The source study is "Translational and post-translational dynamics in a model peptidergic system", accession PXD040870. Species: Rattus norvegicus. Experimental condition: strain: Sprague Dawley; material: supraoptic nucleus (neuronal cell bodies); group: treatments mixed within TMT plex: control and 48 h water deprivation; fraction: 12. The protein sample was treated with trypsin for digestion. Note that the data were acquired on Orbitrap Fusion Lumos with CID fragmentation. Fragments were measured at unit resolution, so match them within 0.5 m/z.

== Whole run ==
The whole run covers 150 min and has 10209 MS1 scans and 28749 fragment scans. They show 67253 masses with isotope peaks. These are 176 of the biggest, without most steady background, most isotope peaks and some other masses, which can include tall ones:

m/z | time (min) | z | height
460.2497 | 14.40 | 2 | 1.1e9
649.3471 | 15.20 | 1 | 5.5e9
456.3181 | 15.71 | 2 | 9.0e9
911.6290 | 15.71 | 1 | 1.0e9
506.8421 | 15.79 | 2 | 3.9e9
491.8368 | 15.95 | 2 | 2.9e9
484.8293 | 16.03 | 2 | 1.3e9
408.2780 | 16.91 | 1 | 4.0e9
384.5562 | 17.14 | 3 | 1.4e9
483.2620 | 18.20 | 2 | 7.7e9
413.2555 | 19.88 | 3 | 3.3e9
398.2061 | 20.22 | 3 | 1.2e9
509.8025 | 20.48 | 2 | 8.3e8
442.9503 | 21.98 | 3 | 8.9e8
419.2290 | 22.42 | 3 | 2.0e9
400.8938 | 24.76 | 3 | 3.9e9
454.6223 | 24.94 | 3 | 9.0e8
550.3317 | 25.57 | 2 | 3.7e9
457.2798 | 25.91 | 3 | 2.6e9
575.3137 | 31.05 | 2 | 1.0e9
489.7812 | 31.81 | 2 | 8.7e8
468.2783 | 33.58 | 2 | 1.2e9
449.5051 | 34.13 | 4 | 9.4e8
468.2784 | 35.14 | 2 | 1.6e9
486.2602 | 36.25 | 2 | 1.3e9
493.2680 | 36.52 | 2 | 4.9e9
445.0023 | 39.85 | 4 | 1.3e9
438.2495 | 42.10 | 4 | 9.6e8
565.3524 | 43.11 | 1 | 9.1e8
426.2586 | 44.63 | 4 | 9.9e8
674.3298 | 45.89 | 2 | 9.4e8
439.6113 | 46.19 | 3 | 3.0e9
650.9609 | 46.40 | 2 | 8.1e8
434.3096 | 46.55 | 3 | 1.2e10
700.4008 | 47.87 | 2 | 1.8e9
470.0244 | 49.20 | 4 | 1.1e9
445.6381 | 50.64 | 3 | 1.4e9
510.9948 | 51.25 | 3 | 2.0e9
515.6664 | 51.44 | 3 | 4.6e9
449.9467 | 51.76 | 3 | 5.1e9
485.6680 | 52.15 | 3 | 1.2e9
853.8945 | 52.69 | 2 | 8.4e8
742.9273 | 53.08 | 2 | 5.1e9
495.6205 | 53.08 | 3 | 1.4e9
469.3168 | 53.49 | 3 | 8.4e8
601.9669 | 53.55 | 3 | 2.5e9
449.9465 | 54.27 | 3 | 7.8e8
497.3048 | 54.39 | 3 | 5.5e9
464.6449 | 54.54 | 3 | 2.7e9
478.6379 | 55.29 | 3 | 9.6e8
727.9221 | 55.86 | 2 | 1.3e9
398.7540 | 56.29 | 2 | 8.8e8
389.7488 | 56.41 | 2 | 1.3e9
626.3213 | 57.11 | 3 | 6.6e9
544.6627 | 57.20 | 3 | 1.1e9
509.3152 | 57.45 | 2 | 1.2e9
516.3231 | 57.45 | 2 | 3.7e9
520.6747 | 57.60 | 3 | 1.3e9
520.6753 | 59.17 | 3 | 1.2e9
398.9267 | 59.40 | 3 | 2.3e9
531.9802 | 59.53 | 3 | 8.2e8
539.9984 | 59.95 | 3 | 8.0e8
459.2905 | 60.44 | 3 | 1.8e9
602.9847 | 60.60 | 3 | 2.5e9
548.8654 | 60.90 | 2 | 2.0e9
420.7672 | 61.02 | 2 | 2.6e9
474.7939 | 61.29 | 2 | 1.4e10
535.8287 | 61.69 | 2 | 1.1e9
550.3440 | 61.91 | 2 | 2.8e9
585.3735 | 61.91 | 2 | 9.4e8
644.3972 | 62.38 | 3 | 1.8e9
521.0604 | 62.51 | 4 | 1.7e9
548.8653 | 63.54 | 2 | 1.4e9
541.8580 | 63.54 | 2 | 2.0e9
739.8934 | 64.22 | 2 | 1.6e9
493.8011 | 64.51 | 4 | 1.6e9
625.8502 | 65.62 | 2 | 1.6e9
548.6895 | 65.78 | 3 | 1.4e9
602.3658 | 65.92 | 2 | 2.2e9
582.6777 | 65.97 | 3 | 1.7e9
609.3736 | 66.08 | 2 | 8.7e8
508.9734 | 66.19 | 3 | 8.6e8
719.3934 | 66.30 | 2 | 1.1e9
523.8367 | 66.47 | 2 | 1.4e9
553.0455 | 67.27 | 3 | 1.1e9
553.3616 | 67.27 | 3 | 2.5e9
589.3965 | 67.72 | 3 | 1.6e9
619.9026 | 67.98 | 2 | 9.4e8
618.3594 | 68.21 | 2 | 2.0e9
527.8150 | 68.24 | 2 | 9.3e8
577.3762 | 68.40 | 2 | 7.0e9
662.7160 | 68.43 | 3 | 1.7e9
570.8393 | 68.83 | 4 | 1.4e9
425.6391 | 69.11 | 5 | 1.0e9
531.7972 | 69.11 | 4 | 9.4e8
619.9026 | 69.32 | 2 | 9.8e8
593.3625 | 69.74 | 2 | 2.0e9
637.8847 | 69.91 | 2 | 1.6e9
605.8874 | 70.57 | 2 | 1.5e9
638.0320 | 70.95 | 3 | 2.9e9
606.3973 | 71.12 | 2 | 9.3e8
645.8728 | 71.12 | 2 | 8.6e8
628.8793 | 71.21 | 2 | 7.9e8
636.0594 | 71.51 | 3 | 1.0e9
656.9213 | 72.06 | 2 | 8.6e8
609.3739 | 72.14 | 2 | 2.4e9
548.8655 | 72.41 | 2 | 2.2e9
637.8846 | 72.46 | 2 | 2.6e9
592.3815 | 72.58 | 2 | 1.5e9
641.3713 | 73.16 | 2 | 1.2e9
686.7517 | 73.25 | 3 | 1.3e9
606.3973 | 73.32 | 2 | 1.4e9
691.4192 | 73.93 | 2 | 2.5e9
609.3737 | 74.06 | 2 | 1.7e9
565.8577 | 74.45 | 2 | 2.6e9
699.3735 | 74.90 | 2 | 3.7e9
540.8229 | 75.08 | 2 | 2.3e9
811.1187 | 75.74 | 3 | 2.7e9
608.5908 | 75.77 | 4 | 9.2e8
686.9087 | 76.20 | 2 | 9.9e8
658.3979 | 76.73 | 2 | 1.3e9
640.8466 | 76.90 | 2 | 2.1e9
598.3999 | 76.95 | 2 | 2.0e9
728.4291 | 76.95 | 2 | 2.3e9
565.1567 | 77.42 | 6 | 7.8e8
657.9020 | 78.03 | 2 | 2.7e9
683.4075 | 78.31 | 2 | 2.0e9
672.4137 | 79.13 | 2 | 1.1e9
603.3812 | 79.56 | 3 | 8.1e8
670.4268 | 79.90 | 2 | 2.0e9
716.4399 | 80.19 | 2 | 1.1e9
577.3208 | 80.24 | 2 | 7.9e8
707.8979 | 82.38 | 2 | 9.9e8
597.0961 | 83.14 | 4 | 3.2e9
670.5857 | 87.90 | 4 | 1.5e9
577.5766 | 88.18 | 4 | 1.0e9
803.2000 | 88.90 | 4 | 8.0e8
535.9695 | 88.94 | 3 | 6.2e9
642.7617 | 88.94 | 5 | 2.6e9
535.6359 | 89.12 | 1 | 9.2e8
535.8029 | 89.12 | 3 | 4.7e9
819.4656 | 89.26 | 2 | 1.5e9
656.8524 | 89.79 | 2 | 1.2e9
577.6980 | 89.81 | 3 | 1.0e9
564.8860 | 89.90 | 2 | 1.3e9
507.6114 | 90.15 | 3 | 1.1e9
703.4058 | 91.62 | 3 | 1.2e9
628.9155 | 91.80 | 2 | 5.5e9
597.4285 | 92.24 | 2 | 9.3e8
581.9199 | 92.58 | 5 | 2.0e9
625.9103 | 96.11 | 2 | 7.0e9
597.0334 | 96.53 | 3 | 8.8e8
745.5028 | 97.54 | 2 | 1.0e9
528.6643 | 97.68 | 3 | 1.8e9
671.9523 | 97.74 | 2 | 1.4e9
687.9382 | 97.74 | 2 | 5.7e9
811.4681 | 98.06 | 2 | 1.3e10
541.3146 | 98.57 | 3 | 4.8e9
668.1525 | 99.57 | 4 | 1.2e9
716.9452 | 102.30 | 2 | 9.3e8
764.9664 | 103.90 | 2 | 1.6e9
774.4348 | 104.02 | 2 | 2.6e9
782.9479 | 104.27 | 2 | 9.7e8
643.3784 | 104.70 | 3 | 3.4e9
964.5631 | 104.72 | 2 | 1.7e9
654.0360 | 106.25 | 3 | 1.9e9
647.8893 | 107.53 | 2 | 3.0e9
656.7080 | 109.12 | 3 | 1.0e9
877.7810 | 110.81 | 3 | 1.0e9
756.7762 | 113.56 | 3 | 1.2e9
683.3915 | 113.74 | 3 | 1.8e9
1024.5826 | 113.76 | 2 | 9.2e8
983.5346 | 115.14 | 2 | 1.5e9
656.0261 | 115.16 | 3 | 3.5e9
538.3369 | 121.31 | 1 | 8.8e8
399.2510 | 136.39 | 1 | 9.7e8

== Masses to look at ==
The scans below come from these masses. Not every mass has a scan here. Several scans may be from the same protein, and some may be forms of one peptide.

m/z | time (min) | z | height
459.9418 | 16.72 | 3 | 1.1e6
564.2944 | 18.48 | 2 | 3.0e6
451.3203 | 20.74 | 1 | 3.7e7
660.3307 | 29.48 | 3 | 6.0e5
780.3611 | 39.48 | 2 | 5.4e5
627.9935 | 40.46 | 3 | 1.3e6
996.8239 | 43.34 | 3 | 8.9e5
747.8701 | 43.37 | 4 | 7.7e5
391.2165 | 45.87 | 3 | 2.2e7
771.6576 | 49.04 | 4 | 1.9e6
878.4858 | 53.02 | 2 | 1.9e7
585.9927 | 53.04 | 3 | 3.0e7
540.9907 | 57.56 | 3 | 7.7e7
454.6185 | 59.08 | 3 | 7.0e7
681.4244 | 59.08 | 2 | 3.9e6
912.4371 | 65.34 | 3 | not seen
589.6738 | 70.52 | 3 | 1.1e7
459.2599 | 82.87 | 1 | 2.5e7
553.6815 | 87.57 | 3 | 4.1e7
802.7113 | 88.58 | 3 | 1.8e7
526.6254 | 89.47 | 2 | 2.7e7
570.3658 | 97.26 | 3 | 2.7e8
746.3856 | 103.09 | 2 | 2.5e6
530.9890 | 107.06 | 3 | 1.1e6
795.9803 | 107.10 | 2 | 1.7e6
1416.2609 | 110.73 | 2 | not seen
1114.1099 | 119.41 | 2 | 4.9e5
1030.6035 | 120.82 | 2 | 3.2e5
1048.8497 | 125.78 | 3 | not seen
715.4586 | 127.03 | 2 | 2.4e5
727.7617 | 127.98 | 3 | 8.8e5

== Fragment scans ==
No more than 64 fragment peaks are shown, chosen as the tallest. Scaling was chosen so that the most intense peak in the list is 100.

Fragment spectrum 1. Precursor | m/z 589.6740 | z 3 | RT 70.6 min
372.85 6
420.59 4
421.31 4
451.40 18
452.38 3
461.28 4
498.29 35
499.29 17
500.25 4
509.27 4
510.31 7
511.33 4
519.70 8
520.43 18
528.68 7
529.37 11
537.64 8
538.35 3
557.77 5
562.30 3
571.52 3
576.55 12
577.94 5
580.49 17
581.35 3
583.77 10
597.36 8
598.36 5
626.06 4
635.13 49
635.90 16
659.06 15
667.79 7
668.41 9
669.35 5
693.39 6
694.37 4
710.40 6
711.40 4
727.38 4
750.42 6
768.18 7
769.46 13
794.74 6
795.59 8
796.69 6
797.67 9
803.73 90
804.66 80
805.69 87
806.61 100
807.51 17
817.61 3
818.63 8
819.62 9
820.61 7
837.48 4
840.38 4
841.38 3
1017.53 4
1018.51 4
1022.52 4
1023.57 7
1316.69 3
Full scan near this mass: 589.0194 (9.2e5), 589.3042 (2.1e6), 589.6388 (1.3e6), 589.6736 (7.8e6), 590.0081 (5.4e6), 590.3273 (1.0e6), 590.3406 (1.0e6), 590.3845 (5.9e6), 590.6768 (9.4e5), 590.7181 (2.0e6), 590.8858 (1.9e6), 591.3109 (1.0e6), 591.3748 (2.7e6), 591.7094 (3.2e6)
Marked peaks: y1 +K[TMTpro] = 451.40, y2 +E = 580.49, y3 +L = 693.39, y4 +G = 750.42, y5 +S = 837.48, y6 +W = 1023.57, b1 +[TMTpro]-R = 461.28, b4 2+ +PGE = 372.85, b6 +WS = 1017.53, b6 2+ = 509.27, b7 2+ +G = 537.64, b9 +LE = 1316.69, b9 2+ = 659.06, y2-H2O = 562.30, b3-H2O = 597.36, b4-NH3 = 727.38, p-H2O 3+ = 583.77, y1 13C = 452.38, y2 13C = 581.35, y3 13C = 694.37
Peptide matches:
* [TMTpro]-RPGEWSGLEK[TMTpro]: 0.99

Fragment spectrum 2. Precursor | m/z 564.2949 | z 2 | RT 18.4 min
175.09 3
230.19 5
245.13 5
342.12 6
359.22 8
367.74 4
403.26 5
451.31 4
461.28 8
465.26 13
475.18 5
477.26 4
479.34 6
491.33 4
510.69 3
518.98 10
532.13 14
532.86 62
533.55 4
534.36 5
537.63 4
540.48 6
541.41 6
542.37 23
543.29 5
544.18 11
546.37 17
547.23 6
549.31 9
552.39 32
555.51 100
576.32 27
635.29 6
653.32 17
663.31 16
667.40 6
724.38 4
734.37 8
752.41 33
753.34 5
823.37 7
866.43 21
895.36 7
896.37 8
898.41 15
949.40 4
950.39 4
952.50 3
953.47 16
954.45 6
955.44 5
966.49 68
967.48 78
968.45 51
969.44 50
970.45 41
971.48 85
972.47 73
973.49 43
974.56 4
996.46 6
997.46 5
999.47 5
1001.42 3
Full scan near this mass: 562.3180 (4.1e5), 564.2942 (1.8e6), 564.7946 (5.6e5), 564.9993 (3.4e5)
Marked peaks: y1 +R = 175.09, y4 +VNS = 475.18, y5 +T = 576.32, y6 +S = 663.31, b1 +[TMTpro]-C[Carbamidomethyl] = 465.26, b2 +S = 552.39, b3 +T = 653.32, b4 +V = 752.41, b5 +N = 866.43, b6 +S = 953.47, y2-NH3 = 245.13, y3-NH3 = 359.22, b2-H2O = 534.36, b3-H2O = 635.29, b4-H2O = 734.37, a4 = 724.38, p-H2O 2+ = 555.51, b4 13C = 753.34, b6 13C = 954.45
Peptide matches:
* [TMTpro]-C[Carbamidomethyl]STVNSR: 0.99

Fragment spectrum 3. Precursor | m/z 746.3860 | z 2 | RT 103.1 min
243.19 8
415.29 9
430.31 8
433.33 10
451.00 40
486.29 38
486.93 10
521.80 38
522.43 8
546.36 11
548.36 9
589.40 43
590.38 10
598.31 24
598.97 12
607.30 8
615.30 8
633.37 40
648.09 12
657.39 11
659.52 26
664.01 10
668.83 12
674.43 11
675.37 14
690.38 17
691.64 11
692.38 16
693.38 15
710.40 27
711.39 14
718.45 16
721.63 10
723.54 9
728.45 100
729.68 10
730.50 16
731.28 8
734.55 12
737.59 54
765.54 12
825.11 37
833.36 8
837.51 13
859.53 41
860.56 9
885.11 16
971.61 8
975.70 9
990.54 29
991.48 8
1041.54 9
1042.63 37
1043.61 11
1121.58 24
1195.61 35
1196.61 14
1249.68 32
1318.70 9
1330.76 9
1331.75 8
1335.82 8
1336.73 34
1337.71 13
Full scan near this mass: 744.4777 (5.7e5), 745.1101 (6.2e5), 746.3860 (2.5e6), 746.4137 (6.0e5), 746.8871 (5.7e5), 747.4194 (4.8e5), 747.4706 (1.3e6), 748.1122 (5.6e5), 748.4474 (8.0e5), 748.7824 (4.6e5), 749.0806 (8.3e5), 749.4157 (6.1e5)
Marked peaks: y2 +SH = 243.19, y5 +MMQ = 633.37, y7 +AE = 833.36, b1 +[TMTpro]-Q = 433.33, b2 +L = 546.36, b3 +L = 659.52, b4 +A = 730.50, b5 +E = 859.53, b5 2+ = 430.31, b6 +M = 990.54, b7 +M = 1121.58, b8 +Q = 1249.68, b9 +S = 1336.73, y5-H2O = 615.30, y9-H2O = 1041.54, b9-H2O = 1318.70, p-H2O 2+ = 737.59, b5 13C = 860.56, b6 13C = 991.48, b9 13C = 1337.71
Peptide matches:
* [TMTpro]-QLLAEMMQSH: 0.99

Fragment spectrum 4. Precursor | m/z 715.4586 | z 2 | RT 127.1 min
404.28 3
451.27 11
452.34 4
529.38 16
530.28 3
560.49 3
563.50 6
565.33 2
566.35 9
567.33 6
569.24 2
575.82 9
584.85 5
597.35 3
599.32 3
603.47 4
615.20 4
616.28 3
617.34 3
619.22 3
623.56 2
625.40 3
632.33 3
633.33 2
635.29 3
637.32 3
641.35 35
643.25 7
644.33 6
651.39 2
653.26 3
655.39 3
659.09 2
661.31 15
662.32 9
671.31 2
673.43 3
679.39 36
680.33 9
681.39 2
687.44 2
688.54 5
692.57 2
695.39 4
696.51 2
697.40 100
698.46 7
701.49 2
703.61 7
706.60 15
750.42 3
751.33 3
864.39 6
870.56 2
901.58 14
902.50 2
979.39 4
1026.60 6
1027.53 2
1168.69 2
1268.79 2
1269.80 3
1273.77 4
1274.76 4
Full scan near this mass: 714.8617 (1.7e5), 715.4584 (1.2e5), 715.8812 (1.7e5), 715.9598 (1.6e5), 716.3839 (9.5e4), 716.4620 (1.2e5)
Marked peaks: y4 = 529.38, y7 +LLD = 870.56, y9 +GV = 1026.60, b1 +[TMTpro]-V = 404.28, b3 +GV = 560.49, b4 +L = 673.43, b6 +LD = 901.58, b4-H2O = 655.39, p-H2O 2+ = 706.60, y4 13C = 530.28, b6 13C = 902.50, y9 13C = 1027.53
Peptide matches:
* [TMTpro]-VGVLLDILQR: 0.90

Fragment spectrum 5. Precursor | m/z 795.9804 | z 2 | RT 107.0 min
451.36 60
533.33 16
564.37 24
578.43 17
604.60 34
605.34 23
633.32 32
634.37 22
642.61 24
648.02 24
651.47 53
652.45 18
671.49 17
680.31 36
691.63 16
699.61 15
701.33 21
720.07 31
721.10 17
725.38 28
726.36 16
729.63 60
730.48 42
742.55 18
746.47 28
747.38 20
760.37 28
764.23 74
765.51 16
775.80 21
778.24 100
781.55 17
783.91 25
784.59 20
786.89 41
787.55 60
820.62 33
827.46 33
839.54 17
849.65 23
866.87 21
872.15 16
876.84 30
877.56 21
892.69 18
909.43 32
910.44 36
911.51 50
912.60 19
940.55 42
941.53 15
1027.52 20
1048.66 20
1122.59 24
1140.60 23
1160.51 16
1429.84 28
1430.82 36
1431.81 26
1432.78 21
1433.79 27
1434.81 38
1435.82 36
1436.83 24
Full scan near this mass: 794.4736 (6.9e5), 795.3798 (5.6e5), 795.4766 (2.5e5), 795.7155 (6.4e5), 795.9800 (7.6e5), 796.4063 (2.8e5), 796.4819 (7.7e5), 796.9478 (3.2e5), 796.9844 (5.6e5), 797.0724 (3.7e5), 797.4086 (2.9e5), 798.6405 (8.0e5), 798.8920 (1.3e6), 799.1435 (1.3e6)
Marked peaks: y1 +K[TMTpro] = 451.36, y2 +L = 564.37, y3 +S = 651.47, y5 +FL = 911.51, b2 +[TMTpro]-NN = 533.33, b3 +F = 680.31, b4 +F = 827.46, b5 +L = 940.55, b6 +S = 1027.52, b7 +L = 1140.60, b7-H2O = 1122.59, p-H2O 2+ = 786.89, y5 13C = 912.60, b5 13C = 941.53
Peptide matches:
* [TMTpro]-NNFFLSLK[TMTpro]: 0.99

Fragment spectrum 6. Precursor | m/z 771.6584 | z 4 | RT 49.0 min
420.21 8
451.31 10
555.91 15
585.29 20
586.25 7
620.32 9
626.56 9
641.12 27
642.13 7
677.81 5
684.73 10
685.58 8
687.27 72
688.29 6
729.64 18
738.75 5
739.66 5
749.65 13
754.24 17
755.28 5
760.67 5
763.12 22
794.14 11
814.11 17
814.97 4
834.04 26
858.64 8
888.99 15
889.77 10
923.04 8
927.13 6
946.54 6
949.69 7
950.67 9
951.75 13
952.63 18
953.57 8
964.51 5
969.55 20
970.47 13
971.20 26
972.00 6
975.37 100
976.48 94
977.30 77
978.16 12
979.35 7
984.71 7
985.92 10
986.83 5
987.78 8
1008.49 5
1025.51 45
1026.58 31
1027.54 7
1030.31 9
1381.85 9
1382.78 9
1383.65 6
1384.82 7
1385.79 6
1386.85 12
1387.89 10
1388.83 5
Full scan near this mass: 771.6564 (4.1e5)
Marked peaks: y6 = 585.29, y11 = 1025.51, y12 2+ +K[TMTpro] = 729.64, y13 2+ +E = 794.14, y14 2+ +E = 858.64, y15 2+ +E = 923.04, y16 2+ +E = 987.78, y19 3+ +K[TMTpro]EE = 888.99, b1 +[TMTpro]-D = 420.21, b4 2+ +K[TMTpro]EE = 555.91, b5 2+ +E = 620.32, b6 2+ +E = 684.73, b7 2+ +E = 749.65, b8 2+ +E = 814.11, b9 2+ +K[TMTpro] = 1030.31, b14 3+ = 834.04, y11-NH3 = 1008.49, b3-NH3 = 964.51, y6 13C = 586.25, y11 13C = 1026.58
Peptide matches:
* [TMTpro]-DK[TMTpro]EEEEEEK[TMTpro]PGTGQPAGANR: 0.99

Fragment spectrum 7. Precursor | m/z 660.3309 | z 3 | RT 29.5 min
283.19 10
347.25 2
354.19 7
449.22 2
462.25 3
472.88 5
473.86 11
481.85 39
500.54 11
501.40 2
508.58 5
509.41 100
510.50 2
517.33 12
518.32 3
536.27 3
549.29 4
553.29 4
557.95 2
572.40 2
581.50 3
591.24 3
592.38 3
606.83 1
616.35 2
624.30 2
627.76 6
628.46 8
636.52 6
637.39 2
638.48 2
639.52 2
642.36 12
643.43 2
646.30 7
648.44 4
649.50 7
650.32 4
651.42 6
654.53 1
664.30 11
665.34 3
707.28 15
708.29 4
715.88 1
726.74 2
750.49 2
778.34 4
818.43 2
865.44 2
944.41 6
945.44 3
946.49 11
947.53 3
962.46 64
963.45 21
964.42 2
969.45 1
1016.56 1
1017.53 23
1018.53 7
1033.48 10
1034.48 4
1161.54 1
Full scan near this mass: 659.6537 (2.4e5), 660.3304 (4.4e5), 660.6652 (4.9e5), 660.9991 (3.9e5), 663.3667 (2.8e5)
Marked peaks: y3 +TAR = 347.25, y4 +D = 462.25, y5 +S = 549.29, y7 +GT = 707.28, y7 2+ = 354.19, y8 +A = 778.34, y9 +S = 865.44, y10 +P = 962.46, y10 2+ = 481.85, y11 +A = 1033.48, y11 2+ = 517.33, y12 +Q = 1161.54, y12 2+ = 581.50, b2 +[TMTpro]-GS = 449.22, b3 +S = 536.27, b4 +Q = 664.30, b6 +PG = 818.43, b7 +Q = 946.49, b7 2+ = 473.86, b8 +A = 1017.53, b8 2+ = 509.41, b9 2+ +P = 557.95, y10-H2O = 944.41, b4-H2O = 646.30, b10-H2O 2+ = 592.38, y7 13C = 708.29, b7 13C = 947.53, y10 13C = 963.45, b8 13C = 1018.53, y11 13C = 1034.48
Peptide matches:
* [TMTpro]-GSSQPGQAPSAGTSDTAR: 0.99

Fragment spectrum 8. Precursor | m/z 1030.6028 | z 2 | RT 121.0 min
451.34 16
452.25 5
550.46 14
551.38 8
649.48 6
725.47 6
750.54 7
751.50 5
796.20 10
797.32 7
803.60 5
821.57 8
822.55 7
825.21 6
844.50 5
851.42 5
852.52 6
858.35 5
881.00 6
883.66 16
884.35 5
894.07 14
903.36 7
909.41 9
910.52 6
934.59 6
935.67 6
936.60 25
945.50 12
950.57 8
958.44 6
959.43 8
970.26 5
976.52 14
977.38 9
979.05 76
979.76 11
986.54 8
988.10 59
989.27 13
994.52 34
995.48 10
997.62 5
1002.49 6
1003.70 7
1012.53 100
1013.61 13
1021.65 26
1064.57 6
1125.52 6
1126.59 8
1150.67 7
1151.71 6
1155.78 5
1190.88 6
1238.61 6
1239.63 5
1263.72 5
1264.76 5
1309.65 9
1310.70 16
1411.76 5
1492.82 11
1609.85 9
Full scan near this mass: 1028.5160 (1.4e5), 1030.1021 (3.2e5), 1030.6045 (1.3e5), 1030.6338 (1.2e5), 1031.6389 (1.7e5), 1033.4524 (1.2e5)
Marked peaks: y1 +K[TMTpro] = 451.34, y2 +V = 550.46, y3 +V = 649.48, y4 +T = 750.54, y5 +A = 821.57, y6 +L = 934.59, y8 +SE = 1150.67, y9 +L = 1263.72, b3 +[TMTpro]-YQE = 725.47, b4 +A = 796.20, b5 +L = 909.41, b7 +SE = 1125.52, b8 +L = 1238.61, b9 +A = 1309.65, y5-H2O = 803.60, b11-NH3 = 1492.82, y1 13C = 452.25, b5 13C = 910.52, y8 13C = 1151.71, b8 13C = 1239.63
Peptide matches:
* [TMTpro]-YQEALSELATVVK[TMTpro] isolated at M+1: 0.85
* [TMTpro]-YQ[Deamidated]EALSELATVVK[TMTpro]: 0.10
The extra dalton could be deamidation or an isotope peak.

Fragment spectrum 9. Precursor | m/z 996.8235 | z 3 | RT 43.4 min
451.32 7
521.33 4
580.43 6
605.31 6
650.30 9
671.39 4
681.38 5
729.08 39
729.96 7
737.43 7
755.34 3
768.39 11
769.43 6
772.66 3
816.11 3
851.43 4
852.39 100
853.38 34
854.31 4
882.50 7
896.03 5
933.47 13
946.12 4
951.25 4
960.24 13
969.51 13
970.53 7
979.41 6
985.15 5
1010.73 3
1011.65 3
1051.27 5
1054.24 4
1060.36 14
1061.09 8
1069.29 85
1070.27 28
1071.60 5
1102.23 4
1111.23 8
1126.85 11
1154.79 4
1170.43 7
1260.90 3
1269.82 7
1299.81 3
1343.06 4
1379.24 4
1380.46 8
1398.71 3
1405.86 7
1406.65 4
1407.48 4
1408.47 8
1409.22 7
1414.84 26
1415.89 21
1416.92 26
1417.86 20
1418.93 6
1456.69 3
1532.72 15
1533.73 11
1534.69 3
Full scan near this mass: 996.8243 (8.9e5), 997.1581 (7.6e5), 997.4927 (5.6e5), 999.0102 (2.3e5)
Marked peaks: y1 +K[TMTpro] = 451.32, y2 +E = 580.43, y3 +T = 681.38, y4 +S = 768.39, y5 +N = 882.50, y6 +S = 969.51, y11 = 1532.72, y14 2+ +GK[TMTpro]D = 1069.29, y15 2+ +N[Deamidated] = 1126.85, b2 +[TMTpro]-SE = 521.33, b3 +E = 650.30, b4 +S = 737.43, b5 +N[Deamidated] = 852.39, b8 +GK[TMTpro]D = 1456.69, b8 2+ = 729.08, b11 2+ +SSC[Carbamidomethyl] = 896.03, b12 2+ +Q = 960.24, b15 2+ +TSN = 1111.23, y14-H2O 2+ or y14-NH3 2+ = 1060.36, y4 13C = 769.43, b5 13C = 853.38, y6 13C = 970.53, y11 13C = 1533.73
Peptide matches:
* [TMTpro]-SEESN[Deamidated]GK[TMTpro]DSSC[Carbamidomethyl]QTSNSTEK[TMTpro]: 0.95

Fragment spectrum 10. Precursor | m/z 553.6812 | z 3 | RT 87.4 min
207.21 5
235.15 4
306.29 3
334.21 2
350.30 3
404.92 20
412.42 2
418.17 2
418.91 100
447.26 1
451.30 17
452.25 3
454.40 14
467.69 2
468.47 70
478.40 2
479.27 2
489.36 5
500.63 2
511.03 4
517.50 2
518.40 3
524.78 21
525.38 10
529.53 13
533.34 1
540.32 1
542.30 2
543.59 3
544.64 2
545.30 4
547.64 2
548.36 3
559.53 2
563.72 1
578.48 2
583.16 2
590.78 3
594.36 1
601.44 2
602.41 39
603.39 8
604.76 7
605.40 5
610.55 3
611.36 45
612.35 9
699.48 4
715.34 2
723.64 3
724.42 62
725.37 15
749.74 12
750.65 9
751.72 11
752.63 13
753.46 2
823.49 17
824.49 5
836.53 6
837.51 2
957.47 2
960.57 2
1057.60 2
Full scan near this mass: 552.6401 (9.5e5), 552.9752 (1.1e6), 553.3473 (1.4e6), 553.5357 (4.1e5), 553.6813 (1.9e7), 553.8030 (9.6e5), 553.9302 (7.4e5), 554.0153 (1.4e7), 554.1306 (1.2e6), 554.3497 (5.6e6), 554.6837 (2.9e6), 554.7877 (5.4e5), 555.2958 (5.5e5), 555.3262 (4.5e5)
Marked peaks: y1 +K[TMTpro] = 451.30, y2 +C[Carbamidomethyl] = 611.36, y2 2+ = 306.29, y3 +L = 724.42, y4 +V = 823.49, y4 2+ = 412.42, y5 +H = 960.57, y6 +P = 1057.60, y6 2+ = 529.53, b2 +[TMTpro]-AL = 489.36, b3 +L = 602.41, b4 +P = 699.48, b4 2+ = 350.30, b5 +H = 836.53, b5 2+ = 418.91, b6 2+ +V = 468.47, b7 2+ +L = 524.78, b8 2+ +C[Carbamidomethyl] = 604.76, y1 13C = 452.25, b3 13C = 603.39, y2 13C = 612.35, y3 13C = 725.37, y4 13C = 824.49, b5 13C = 837.51
Peptide matches:
* [TMTpro]-ALLPHVLC[Carbamidomethyl]K[TMTpro]: 0.99

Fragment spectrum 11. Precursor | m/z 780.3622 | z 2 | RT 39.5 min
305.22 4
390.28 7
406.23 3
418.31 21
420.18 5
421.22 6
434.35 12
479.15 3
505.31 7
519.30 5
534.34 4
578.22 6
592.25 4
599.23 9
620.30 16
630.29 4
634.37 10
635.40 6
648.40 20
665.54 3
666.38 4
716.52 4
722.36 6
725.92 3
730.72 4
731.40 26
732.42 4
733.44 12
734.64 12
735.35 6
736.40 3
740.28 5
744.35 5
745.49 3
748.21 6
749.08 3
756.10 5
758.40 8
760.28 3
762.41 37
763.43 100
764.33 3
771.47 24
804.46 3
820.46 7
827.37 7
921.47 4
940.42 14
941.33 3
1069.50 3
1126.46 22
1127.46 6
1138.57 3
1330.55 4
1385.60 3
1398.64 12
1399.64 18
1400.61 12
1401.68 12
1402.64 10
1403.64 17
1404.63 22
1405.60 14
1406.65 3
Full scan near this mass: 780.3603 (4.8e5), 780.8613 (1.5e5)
Marked peaks: y4 = 479.15, y6 +TC[Carbamidomethyl] = 740.28, y7 +S = 827.37, y8 +L = 940.42, y9 +E = 1069.50, y10 +G = 1126.46, b1 +[TMTpro]-E = 434.35, b3 +GE = 620.30, b4 +L = 733.44, b5 +S = 820.46, b6 +T = 921.47, b8 +C[Carbamidomethyl]G = 1138.57, b10 +C[Carbamidomethyl]S = 1385.60, y6-H2O = 722.36, a1 = 406.23, p-H2O 2+ = 771.47, y8 13C = 941.33, y10 13C = 1127.46
Peptide matches:
* [TMTpro]-EGELSTC[Carbamidomethyl]GC[Carbamidomethyl]SR: 0.99

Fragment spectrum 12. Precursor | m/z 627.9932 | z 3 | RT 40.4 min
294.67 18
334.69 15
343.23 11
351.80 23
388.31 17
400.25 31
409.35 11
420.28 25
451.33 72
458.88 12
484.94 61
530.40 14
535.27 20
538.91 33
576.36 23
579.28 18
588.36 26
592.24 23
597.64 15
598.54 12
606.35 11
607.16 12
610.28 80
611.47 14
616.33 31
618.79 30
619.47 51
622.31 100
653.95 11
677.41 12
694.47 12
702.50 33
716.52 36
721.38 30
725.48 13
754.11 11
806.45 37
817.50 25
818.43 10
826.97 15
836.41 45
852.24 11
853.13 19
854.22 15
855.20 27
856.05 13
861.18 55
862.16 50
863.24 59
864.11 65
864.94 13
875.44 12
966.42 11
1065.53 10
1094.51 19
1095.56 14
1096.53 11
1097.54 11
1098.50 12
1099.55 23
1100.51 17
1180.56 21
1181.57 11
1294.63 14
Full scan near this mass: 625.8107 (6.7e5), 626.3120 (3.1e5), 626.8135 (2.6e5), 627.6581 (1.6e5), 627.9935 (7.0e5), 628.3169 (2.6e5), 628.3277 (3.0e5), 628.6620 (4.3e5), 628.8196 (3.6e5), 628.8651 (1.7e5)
Marked peaks: y1 +K[TMTpro] = 451.33, y2 +H = 588.36, y3 +N = 702.50, y3 2+ = 351.80, y4 +D = 817.50, y4 2+ = 409.35, y5 2+ +V = 458.88, y6 2+ +C[Carbamidomethyl] = 538.91, y8 2+ +TE = 653.95, y10 2+ +AE = 754.11, b3 +[TMTpro]-AAE = 576.36, b4 +T = 677.41, b5 +E = 806.45, b6 +C[Carbamidomethyl] = 966.42, b7 +V = 1065.53, b8 +D = 1180.56, b9 +N = 1294.63, b10 2+ +H = 716.52, p-H2O 3+ = 622.31, y4 13C = 818.43, b8 13C = 1181.57
Peptide matches:
* [TMTpro]-AAETEC[Carbamidomethyl]VDNHK[TMTpro]: 0.99

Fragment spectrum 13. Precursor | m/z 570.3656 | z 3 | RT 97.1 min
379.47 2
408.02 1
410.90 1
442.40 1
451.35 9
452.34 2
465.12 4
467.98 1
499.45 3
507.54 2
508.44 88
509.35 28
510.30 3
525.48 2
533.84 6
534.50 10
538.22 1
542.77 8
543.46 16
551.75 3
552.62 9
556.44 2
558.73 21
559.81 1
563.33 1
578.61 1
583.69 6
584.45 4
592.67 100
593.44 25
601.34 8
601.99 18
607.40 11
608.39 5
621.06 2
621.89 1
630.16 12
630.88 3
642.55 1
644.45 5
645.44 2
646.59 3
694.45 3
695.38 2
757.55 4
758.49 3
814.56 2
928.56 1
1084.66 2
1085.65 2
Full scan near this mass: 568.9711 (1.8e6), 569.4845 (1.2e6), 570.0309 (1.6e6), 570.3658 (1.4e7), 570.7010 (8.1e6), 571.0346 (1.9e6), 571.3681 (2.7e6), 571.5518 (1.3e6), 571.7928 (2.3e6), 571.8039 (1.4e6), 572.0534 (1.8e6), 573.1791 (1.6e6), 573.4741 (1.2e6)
Marked peaks: y1 +K[TMTpro] = 451.35, y3 +VG = 607.40, y4 +S = 694.45, y10 2+ = 646.59, b3 +[TMTpro]-ILI = 644.45, b4 +I = 757.55, b5 +G = 814.56, b9 2+ = 601.34, b10 2+ +G = 630.16, b7-H2O 2+ = 499.45, b8-H2O 2+ = 542.77, b9-H2O 2+ = 592.67, y2 or b7 2+ = 508.44, y1 13C = 452.34, y3 13C = 608.39, b3 13C = 645.44, y4 13C = 695.38
Peptide matches:
* [TMTpro]-ILIIGNSSVGK[TMTpro]: 0.35
* [TMTpro]-LLIIGNSSVGK[TMTpro]: 0.30
* [TMTpro]-LLLIGNSSVGK[TMTpro]: 0.30
The I/L forms fit the peaks equally well.

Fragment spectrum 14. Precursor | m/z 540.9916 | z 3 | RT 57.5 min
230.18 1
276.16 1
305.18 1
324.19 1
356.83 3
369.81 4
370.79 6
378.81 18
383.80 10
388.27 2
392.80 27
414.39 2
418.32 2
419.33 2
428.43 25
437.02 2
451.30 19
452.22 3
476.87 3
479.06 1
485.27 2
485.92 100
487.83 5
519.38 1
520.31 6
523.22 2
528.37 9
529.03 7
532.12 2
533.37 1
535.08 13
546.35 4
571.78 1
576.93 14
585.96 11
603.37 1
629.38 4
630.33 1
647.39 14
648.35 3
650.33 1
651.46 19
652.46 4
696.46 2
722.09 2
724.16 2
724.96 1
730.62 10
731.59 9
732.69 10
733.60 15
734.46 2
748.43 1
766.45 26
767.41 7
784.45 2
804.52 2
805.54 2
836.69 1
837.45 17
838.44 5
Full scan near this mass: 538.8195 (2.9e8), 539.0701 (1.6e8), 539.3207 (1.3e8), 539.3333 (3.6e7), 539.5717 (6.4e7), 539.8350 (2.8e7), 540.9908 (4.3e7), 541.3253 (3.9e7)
Marked peaks: y1 +K[TMTpro] = 451.30, y3 +LS = 651.46, y4 +D = 766.45, y5 +A = 837.45, y6 2+ +H = 487.83, b1 +[TMTpro]-L = 418.32, b2 +Q = 546.35, b3 +T = 647.39, b4 +H = 784.45, b4 2+ = 392.80, b5 2+ +A = 428.43, b6 2+ +D = 485.92, b8 2+ +LS = 585.96, y2-H2O = 520.31, b2-H2O = 528.37, b3-H2O = 629.38, b6-H2O 2+ = 476.87, b8-H2O 2+ = 576.93, y4 2+ or b4-H2O 2+ = 383.80, p-H2O 3+ = 535.08, y1 13C = 452.22, b3-H2O 13C = 630.33, b3 13C = 648.35, y3 13C = 652.46
Peptide matches:
* [TMTpro]-LQTHADLSK[TMTpro]: 0.99

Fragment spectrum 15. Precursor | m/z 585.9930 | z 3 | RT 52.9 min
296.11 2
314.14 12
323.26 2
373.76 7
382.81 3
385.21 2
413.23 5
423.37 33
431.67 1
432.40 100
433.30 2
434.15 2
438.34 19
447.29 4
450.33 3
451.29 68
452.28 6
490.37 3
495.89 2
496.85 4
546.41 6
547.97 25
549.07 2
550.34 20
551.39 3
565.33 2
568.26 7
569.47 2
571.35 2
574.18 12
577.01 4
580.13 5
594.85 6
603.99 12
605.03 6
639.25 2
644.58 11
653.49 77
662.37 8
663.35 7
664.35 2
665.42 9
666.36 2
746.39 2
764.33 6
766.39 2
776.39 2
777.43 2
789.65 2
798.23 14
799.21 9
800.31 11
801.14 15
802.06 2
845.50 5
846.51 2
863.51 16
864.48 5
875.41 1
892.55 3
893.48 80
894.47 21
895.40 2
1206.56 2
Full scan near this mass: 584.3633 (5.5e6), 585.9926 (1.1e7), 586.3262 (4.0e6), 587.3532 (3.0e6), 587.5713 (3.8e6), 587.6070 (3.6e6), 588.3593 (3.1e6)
Marked peaks: y1 +K[TMTpro] = 451.29, y2 +V = 550.34, y3 +D = 665.42, y4 +T = 766.39, y5 +P = 863.51, y5 2+ = 432.40, y6 2+ +E = 496.85, b4 = 764.33, b5 +E = 893.48, b5 2+ = 447.29, b6 2+ +P = 495.89, b7 2+ +T = 546.41, b8 +D = 1206.56, b8 2+ = 603.99, b9 2+ +V = 653.49, y5-H2O = 845.50, y5-H2O 2+ = 423.37, b5-H2O 2+ = 438.34, b8-H2O 2+ = 594.85, b9-H2O 2+ = 644.58, y1 13C = 452.28, y2 13C = 551.39, y3 13C = 666.36, y5-H2O 13C = 846.51, y5 13C = 864.48, b5 13C = 894.47
Peptide matches:
* [TMTpro]-ETQTEPTDVK[TMTpro]: 0.99

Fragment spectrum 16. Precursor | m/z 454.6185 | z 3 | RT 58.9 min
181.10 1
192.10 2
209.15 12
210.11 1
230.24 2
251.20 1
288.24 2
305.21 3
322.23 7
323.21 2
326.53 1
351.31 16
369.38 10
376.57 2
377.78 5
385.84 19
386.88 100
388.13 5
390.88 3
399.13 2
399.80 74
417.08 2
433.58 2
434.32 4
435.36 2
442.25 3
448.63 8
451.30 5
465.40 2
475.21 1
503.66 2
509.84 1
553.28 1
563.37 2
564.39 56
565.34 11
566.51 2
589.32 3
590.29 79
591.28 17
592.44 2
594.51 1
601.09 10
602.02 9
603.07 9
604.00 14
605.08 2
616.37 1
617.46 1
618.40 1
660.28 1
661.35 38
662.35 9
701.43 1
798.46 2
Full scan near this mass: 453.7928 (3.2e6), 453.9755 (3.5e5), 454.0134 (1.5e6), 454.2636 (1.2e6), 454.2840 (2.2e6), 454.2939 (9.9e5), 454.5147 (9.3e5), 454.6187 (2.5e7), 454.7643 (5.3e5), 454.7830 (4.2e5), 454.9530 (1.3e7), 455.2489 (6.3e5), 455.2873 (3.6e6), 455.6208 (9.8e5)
Marked peaks: y1 +K[TMTpro] = 451.30, y2 +L = 564.39, y3 2+ +H = 351.31, y4 2+ +A = 386.88, b3 +[TMTpro]-GLD = 590.29, b4 +A = 661.35, b5 2+ +H = 399.80, y1-NH3 = 434.32, b4-H2O 2+ = 322.23, b5-H2O 2+ = 390.88, p-H2O 3+ = 448.63, y2 13C = 565.34, b3 13C = 591.28, b4 13C = 662.35
Peptide matches:
* [TMTpro]-GLDAHLK[TMTpro]: 0.85

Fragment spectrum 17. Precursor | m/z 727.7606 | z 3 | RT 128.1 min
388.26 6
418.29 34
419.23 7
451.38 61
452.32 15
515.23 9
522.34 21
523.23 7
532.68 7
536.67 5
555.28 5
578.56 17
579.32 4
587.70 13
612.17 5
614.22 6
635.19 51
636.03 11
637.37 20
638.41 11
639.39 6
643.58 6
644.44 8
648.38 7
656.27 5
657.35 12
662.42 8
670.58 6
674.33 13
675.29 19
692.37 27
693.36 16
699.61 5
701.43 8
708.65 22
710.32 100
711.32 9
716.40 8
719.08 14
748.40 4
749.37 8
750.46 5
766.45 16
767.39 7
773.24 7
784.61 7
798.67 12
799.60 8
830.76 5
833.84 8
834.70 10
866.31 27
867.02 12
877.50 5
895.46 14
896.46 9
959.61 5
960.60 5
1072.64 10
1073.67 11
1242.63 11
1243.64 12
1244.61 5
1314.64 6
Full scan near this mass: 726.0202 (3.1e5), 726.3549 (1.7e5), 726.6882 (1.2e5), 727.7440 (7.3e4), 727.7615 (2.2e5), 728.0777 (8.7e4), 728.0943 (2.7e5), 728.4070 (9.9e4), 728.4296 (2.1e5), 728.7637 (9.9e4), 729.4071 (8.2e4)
Marked peaks: y1 +K[TMTpro] = 451.38, y2 +A = 522.34, y3 +D = 637.37, y4 +E = 766.45, y5 +E = 895.46, y7 2+ +TL = 555.28, b1 +[TMTpro]-L = 418.29, b2 +P = 515.23, b3 +F = 662.42, b6 +SPI = 959.61, b7 +I = 1072.64, b8 2+ +T = 587.70, b10 2+ +LE = 708.65, b13 2+ +EDA = 866.31, y4-H2O = 748.40, y5-H2O = 877.50, b8-H2O 2+ = 578.56, b9-H2O 2+ = 635.19, b10-H2O 2+ = 699.61, b1 13C = 419.23, y1 13C = 452.32, y2 13C = 523.23, y4 13C = 767.39, y5 13C = 896.46
Peptide matches:
* [TMTpro]-LPFSPIITLEEDAK[TMTpro]: 0.99

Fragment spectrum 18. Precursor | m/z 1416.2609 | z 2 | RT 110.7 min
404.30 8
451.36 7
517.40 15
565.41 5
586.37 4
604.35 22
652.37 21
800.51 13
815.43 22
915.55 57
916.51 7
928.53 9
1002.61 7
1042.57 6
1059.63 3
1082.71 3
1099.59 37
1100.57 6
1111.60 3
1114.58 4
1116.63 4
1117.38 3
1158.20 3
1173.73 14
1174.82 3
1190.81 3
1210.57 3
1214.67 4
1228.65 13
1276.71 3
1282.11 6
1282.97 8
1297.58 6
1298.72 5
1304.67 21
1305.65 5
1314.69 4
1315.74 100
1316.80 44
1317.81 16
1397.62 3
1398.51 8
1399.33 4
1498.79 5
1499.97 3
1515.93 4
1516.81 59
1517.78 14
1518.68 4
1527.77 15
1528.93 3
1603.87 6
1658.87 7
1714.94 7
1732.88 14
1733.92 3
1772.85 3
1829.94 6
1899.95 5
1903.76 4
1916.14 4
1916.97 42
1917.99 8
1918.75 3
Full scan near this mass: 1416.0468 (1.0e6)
Marked peaks: y1 +K[TMTpro] = 451.36, y2 +N = 565.41, y3 +S = 652.37, y4 +Y = 815.43, y5 +L = 928.53, y6 +N = 1042.57, y7 +G = 1099.59, y8 +E = 1228.65, y9 +S = 1315.74, y11 +LV = 1527.77, y12 +M = 1658.87, y14 +GN = 1829.94, y15 +S = 1916.97, y18 2+ +PVD = 1114.58, y19 2+ +S = 1158.20, y20 2+ +L = 1214.67, b1 +[TMTpro]-V = 404.30, b2 +L = 517.40, b3 +S = 604.35, b5 +PV = 800.51, b6 +D = 915.55, b7 +S = 1002.61, b8 +G = 1059.63, b9 +N = 1173.73, b10 +M = 1304.67, b12 +LV = 1516.81, b13 +S = 1603.87, b14 +E = 1732.88, y8-H2O = 1210.57, y9-H2O = 1297.58, y10-NH3 = 1397.62, y15-NH3 = 1899.95, b3-H2O = 586.37, b12-H2O = 1498.79, b14-H2O = 1714.94, a10 = 1276.71, b6 13C = 916.51, y7 13C = 1100.57, b9 13C = 1174.82, b10 13C = 1305.65, y9 13C = 1316.80, b12-H2O 13C = 1499.97, b12 13C = 1517.78, y11 13C = 1528.93, b14 13C = 1733.92, y15 13C = 1917.99
Peptide matches:
* [TMTpro]-VLSPVDSGNMLVSEGNLYSNK[TMTpro]: 0.99

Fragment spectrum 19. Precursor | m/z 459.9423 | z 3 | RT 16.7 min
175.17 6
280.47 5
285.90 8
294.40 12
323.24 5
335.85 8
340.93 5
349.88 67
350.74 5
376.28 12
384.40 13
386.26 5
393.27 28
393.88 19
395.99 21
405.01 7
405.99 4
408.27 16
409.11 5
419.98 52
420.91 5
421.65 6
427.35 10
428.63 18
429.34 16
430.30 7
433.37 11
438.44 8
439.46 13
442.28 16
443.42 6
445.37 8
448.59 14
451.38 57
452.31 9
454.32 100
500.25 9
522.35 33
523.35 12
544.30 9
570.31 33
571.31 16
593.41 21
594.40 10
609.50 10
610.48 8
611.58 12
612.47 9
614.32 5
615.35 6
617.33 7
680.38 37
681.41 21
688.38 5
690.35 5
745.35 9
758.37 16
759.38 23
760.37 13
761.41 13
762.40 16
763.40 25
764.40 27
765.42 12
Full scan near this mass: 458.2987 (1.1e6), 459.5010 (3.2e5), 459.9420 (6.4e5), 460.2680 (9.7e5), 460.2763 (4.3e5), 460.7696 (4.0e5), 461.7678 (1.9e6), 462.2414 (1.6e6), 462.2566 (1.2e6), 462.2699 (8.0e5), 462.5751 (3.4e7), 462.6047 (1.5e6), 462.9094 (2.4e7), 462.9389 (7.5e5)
Marked peaks: y1 +K[TMTpro] = 451.38, y2 +A = 522.35, y3 +A = 593.41, y4 +S = 680.38, y5 2+ +Q = 405.01, b2 +[TMTpro]-QH = 570.31, b2 2+ = 285.90, b3 2+ +Q = 349.88, b4 2+ +S = 393.27, b5 2+ +A = 428.63, b5-H2O 2+ = 419.98, b1 or y1-H2O = 433.37, p-H2O 3+ = 454.32, y1 13C = 452.31, y2 13C = 523.35, b2 13C = 571.31, y3 13C = 594.40, y4 13C = 681.41
Peptide matches:
* [TMTpro]-QHQSAAK[TMTpro]: 0.99

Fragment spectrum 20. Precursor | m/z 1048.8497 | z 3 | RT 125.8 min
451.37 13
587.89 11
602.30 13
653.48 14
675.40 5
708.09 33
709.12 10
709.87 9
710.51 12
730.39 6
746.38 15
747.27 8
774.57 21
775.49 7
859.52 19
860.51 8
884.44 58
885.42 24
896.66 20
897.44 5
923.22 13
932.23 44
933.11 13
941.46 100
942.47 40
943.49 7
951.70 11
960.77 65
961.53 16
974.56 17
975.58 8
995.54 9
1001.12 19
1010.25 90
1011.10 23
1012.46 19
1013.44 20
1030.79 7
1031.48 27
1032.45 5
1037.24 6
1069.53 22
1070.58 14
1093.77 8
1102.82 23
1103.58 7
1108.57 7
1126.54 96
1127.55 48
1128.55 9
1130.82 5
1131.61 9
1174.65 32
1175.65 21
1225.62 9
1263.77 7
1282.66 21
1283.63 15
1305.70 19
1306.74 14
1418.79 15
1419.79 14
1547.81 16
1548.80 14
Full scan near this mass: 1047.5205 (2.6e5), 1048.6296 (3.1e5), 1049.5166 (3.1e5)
Marked peaks: y1 +K[TMTpro] = 451.37, y2 +C[Trioxidation] = 602.30, y4 +GA = 730.39, y6 +PG = 884.44, y7 +G = 941.46, y8 +A = 1012.46, y9 +G = 1069.53, y10 +G = 1126.54, y11 +V = 1225.62, y12 +G = 1282.66, b3 +[TMTpro]-LQE = 675.40, b4 +A = 746.38, b5 +L = 859.52, b6 +D = 974.56, b8 +AE = 1174.65, b9 +M = 1305.70, b9 2+ = 653.48, b10 +L = 1418.79, b11 +E = 1547.81, b11 2+ = 774.57, b13 2+ +DE = 896.66, b14 2+ +A = 932.23, b15 2+ +G = 960.77, b16 2+ +V = 1010.25, b19 2+ +GGA = 1102.82, y8-NH3 = 995.54, y10-H2O = 1108.57, b15-H2O 2+ = 951.70, b16-H2O 2+ = 1001.12, b19-H2O 2+ = 1093.77, b4 13C = 747.27, b5 13C = 860.51, y6 13C = 885.42, y7 13C = 942.47, b6 13C = 975.58, y9 13C = 1070.58, y10 13C = 1127.55, b8 13C = 1175.65, y12 13C = 1283.63, b9 13C = 1306.74, b10 13C = 1419.79, b11 13C = 1548.80
Peptide matches:
* [TMTpro]-LQEALDAEMLEDEAGVGGAGPGGAC[Trioxidation]K[TMTpro]: 0.90

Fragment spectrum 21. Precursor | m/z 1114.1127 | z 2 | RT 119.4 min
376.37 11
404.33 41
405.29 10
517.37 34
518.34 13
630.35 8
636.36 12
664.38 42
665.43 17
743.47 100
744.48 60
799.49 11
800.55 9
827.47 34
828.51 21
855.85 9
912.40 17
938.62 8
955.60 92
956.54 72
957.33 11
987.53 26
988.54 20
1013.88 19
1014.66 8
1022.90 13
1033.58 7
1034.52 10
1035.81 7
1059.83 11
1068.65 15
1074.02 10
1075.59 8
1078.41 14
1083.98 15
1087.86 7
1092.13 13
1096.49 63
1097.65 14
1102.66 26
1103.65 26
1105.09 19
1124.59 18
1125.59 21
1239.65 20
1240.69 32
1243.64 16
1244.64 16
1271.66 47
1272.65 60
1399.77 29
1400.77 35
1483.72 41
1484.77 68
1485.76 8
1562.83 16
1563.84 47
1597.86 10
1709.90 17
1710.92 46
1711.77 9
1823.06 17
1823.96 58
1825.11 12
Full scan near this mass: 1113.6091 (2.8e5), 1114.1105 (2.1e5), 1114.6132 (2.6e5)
Marked peaks: y4 = 518.34, y6 +LL = 744.48, y8 +PD = 956.54, y9 +F = 1103.65, y10 +H = 1240.69, y11 +C[Carbamidomethyl] = 1400.77, y12 +Y = 1563.84, y13 +F = 1710.92, y14 +L = 1823.96, b1 +[TMTpro]-V = 404.33, b2 +L = 517.37, b3 +F = 664.38, b4 +Y = 827.47, b5 +C[Carbamidomethyl] = 987.53, b6 +H = 1124.59, b7 +F = 1271.66, b9 +PD = 1483.72, b11 +LL = 1709.90, b12 +L = 1823.06, y8-H2O = 938.62, a1 = 376.37, a4 = 799.49, a7 = 1243.64, a3 or b7 2+ = 636.36, y13 2+ or b11 2+ = 855.85, y14 2+ or b12 2+ = 912.40, p-H2O 2+ = 1105.09, b3 13C = 665.43, b4 13C = 828.51, b5 13C = 988.54, y13 13C = 1711.77, y14 13C = 1825.11
Peptide matches:
* [TMTpro]-VLFYC[Carbamidomethyl]HFPDLLLTQ[Deamidated]R: 0.80
* [TMTpro]-VLFYC[Carbamidomethyl]HFPDLLLTQR isolated at M+1: 0.10
The extra dalton could be deamidation or an isotope peak.

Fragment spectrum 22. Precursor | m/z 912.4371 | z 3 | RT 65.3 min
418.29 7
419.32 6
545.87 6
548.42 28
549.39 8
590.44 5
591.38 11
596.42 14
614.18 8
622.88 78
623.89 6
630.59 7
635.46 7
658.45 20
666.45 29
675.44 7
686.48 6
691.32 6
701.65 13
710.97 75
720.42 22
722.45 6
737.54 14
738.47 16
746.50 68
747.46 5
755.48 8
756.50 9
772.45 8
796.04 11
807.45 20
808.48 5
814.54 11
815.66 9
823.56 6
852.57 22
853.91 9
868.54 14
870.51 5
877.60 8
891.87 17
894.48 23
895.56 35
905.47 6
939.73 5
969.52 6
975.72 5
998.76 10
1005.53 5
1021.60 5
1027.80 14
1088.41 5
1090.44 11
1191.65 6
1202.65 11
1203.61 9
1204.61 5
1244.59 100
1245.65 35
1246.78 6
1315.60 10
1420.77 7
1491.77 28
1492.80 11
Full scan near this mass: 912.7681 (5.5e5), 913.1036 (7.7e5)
Marked peaks: y4 = 418.29, y6 +C[Carbamidomethyl]L = 691.32, y11 = 1090.44, y11 2+ = 545.87, y13 +PG = 1244.59, y13 2+ = 622.88, y14 +A = 1315.60, y14 2+ = 658.45, b1 +[TMTpro]-N = 419.32, b3 +TA = 591.38, b4 +E = 720.42, b5 +S = 807.45, b7 +PT = 1005.53, b9 +GE = 1191.65, b9 2+ = 596.42, b12 +SAA = 1420.77, b12 2+ = 710.97, b13 +A = 1491.77, b13 2+ = 746.50, b15 2+ +PG = 823.56, b13-H2O 2+ = 737.54, b15-H2O 2+ = 814.54, b5 13C = 808.48, y13 13C = 1245.65, b13 13C = 1492.80
Peptide matches:
* [TMTpro]-NTAESPTGESAAAPGPSGSAC[Carbamidomethyl]LDAGR: 0.90

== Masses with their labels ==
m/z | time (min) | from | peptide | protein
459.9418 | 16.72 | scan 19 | [TMTpro]-QHQSAAK[TMTpro] | Protein C1orf43 homolog (Q5XII8)
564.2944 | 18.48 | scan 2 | [TMTpro]-C[Carbamidomethyl]STVNSR | Usp24
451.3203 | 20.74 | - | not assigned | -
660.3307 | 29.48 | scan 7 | [TMTpro]-GSSQPGQAPSAGTSDTAR | Bcas1
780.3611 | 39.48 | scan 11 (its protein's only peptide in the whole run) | [TMTpro]-EGELSTC[Carbamidomethyl]GC[Carbamidomethyl]SR | Wnt5a (rests on one peptide)
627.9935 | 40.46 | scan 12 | [TMTpro]-AAETEC[Carbamidomethyl]VDNHK[TMTpro] | Crybg3
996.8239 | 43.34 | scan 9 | [TMTpro]-SEESN[Deamidated]GK[TMTpro]DSSC[Carbamidomethyl]QTSNSTEK[TMTpro] | Bcas1
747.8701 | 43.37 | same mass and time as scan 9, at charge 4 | [TMTpro]-SEESN[Deamidated]GK[TMTpro]DSSC[Carbamidomethyl]QTSNSTEK[TMTpro] | Bcas1
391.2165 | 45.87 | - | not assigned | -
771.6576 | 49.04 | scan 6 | [TMTpro]-DK[TMTpro]EEEEEEK[TMTpro]PGTGQPAGANR | Crybg3
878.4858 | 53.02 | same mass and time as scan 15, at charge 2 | [TMTpro]-ETQTEPTDVK[TMTpro] | Bcas1
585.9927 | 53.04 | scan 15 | [TMTpro]-ETQTEPTDVK[TMTpro] | Bcas1
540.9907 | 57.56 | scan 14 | [TMTpro]-LQTHADLSK[TMTpro] | Spectrin beta chain (A6HCB4)
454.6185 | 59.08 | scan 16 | [TMTpro]-GLDAHLK[TMTpro] | Spectrin beta chain (A6HCB4)
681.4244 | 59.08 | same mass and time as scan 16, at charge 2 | [TMTpro]-GLDAHLK[TMTpro] | Spectrin beta chain (A6HCB4)
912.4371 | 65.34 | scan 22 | [TMTpro]-NTAESPTGESAAAPGPSGSAC[Carbamidomethyl]LDAGR | Nhsl2
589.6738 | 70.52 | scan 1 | [TMTpro]-RPGEWSGLEK[TMTpro] | Usp24
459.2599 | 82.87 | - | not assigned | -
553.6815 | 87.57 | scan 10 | [TMTpro]-ALLPHVLC[Carbamidomethyl]K[TMTpro] | Hnrnpul2
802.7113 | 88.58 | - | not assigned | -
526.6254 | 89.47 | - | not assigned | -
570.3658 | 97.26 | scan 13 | [TMTpro]-ILIIGNSSVGK[TMTpro] (I or L uncertain) | Rab3a (or a close relative)
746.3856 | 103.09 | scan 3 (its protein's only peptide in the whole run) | [TMTpro]-QLLAEMMQSH | Vwa8 (rests on one peptide)
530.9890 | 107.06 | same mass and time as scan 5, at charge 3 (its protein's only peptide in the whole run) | [TMTpro]-NNFFLSLK[TMTpro] | St8sia3 (rests on one peptide)
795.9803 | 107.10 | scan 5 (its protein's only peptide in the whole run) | [TMTpro]-NNFFLSLK[TMTpro] | St8sia3 (rests on one peptide)
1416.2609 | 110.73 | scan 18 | [TMTpro]-VLSPVDSGNMLVSEGNLYSNK[TMTpro] | Spectrin beta chain (A6HCB4)
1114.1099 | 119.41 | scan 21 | [TMTpro]-VLFYC[Carbamidomethyl]HFPDLLLTQ[Deamidated]R (uncertain) | Alg2
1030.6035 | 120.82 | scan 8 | [TMTpro]-YQEALSELATVVK[TMTpro] isolated at M+1 | Protein C1orf43 homolog (Q5XII8)
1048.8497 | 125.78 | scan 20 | [TMTpro]-LQEALDAEMLEDEAGVGGAGPGGAC[Trioxidation]K[TMTpro] | Hnrnpul2
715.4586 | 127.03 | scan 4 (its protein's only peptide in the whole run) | [TMTpro]-VGVLLDILQR | Card9 (rests on one peptide)
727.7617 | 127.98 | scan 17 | [TMTpro]-LPFSPIITLEEDAK[TMTpro] | Nhsl2

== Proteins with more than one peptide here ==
- Scans 1 and 2: 2 peptides of ubiquitinyl hydrolase 1 (Usp24, A0A8I6A2B7). These scans cover residues 601-610 and 1645-1651 of its 2637 residues.
- Scans 6 and 12: 2 peptides of Crystallin beta-gamma domain containing 3 (Crybg3, M0RDY6). These scans cover residues 27-46 and 1432-1442 of its 2952 residues.
- Scans 7, 9 and 15: 3 peptides of Breast carcinoma-amplified sequence 1 homolog (Bcas1, Q3ZB98). These scans cover residues 342-359, 422-431 and 461-479 of its 589 residues.
- Scans 8 and 19: 2 peptides of Protein C1orf43 homolog (Q5XII8). These scans cover residues 161-173 and 182-188 of its 235 residues.
- Scans 10 and 20: 2 peptides of Heterogeneous nuclear ribonucleoprotein U-like protein 2 (Hnrnpul2, A6HZV0). These scans cover residues 33-58 and 409-417 of its 758 residues.
- Scans 14, 16 and 18: 3 peptides of Spectrin beta chain (LOC314251, A6HCB4). These scans cover residues 688-694, 1224-1244 and 1385-1393 of its 2347 residues.
- Scans 17 and 22: 2 peptides of NHS-like 2 (Nhsl2, A0ABK0LAX7). These scans cover residues 1053-1066 and 1169-1194 of its 1247 residues.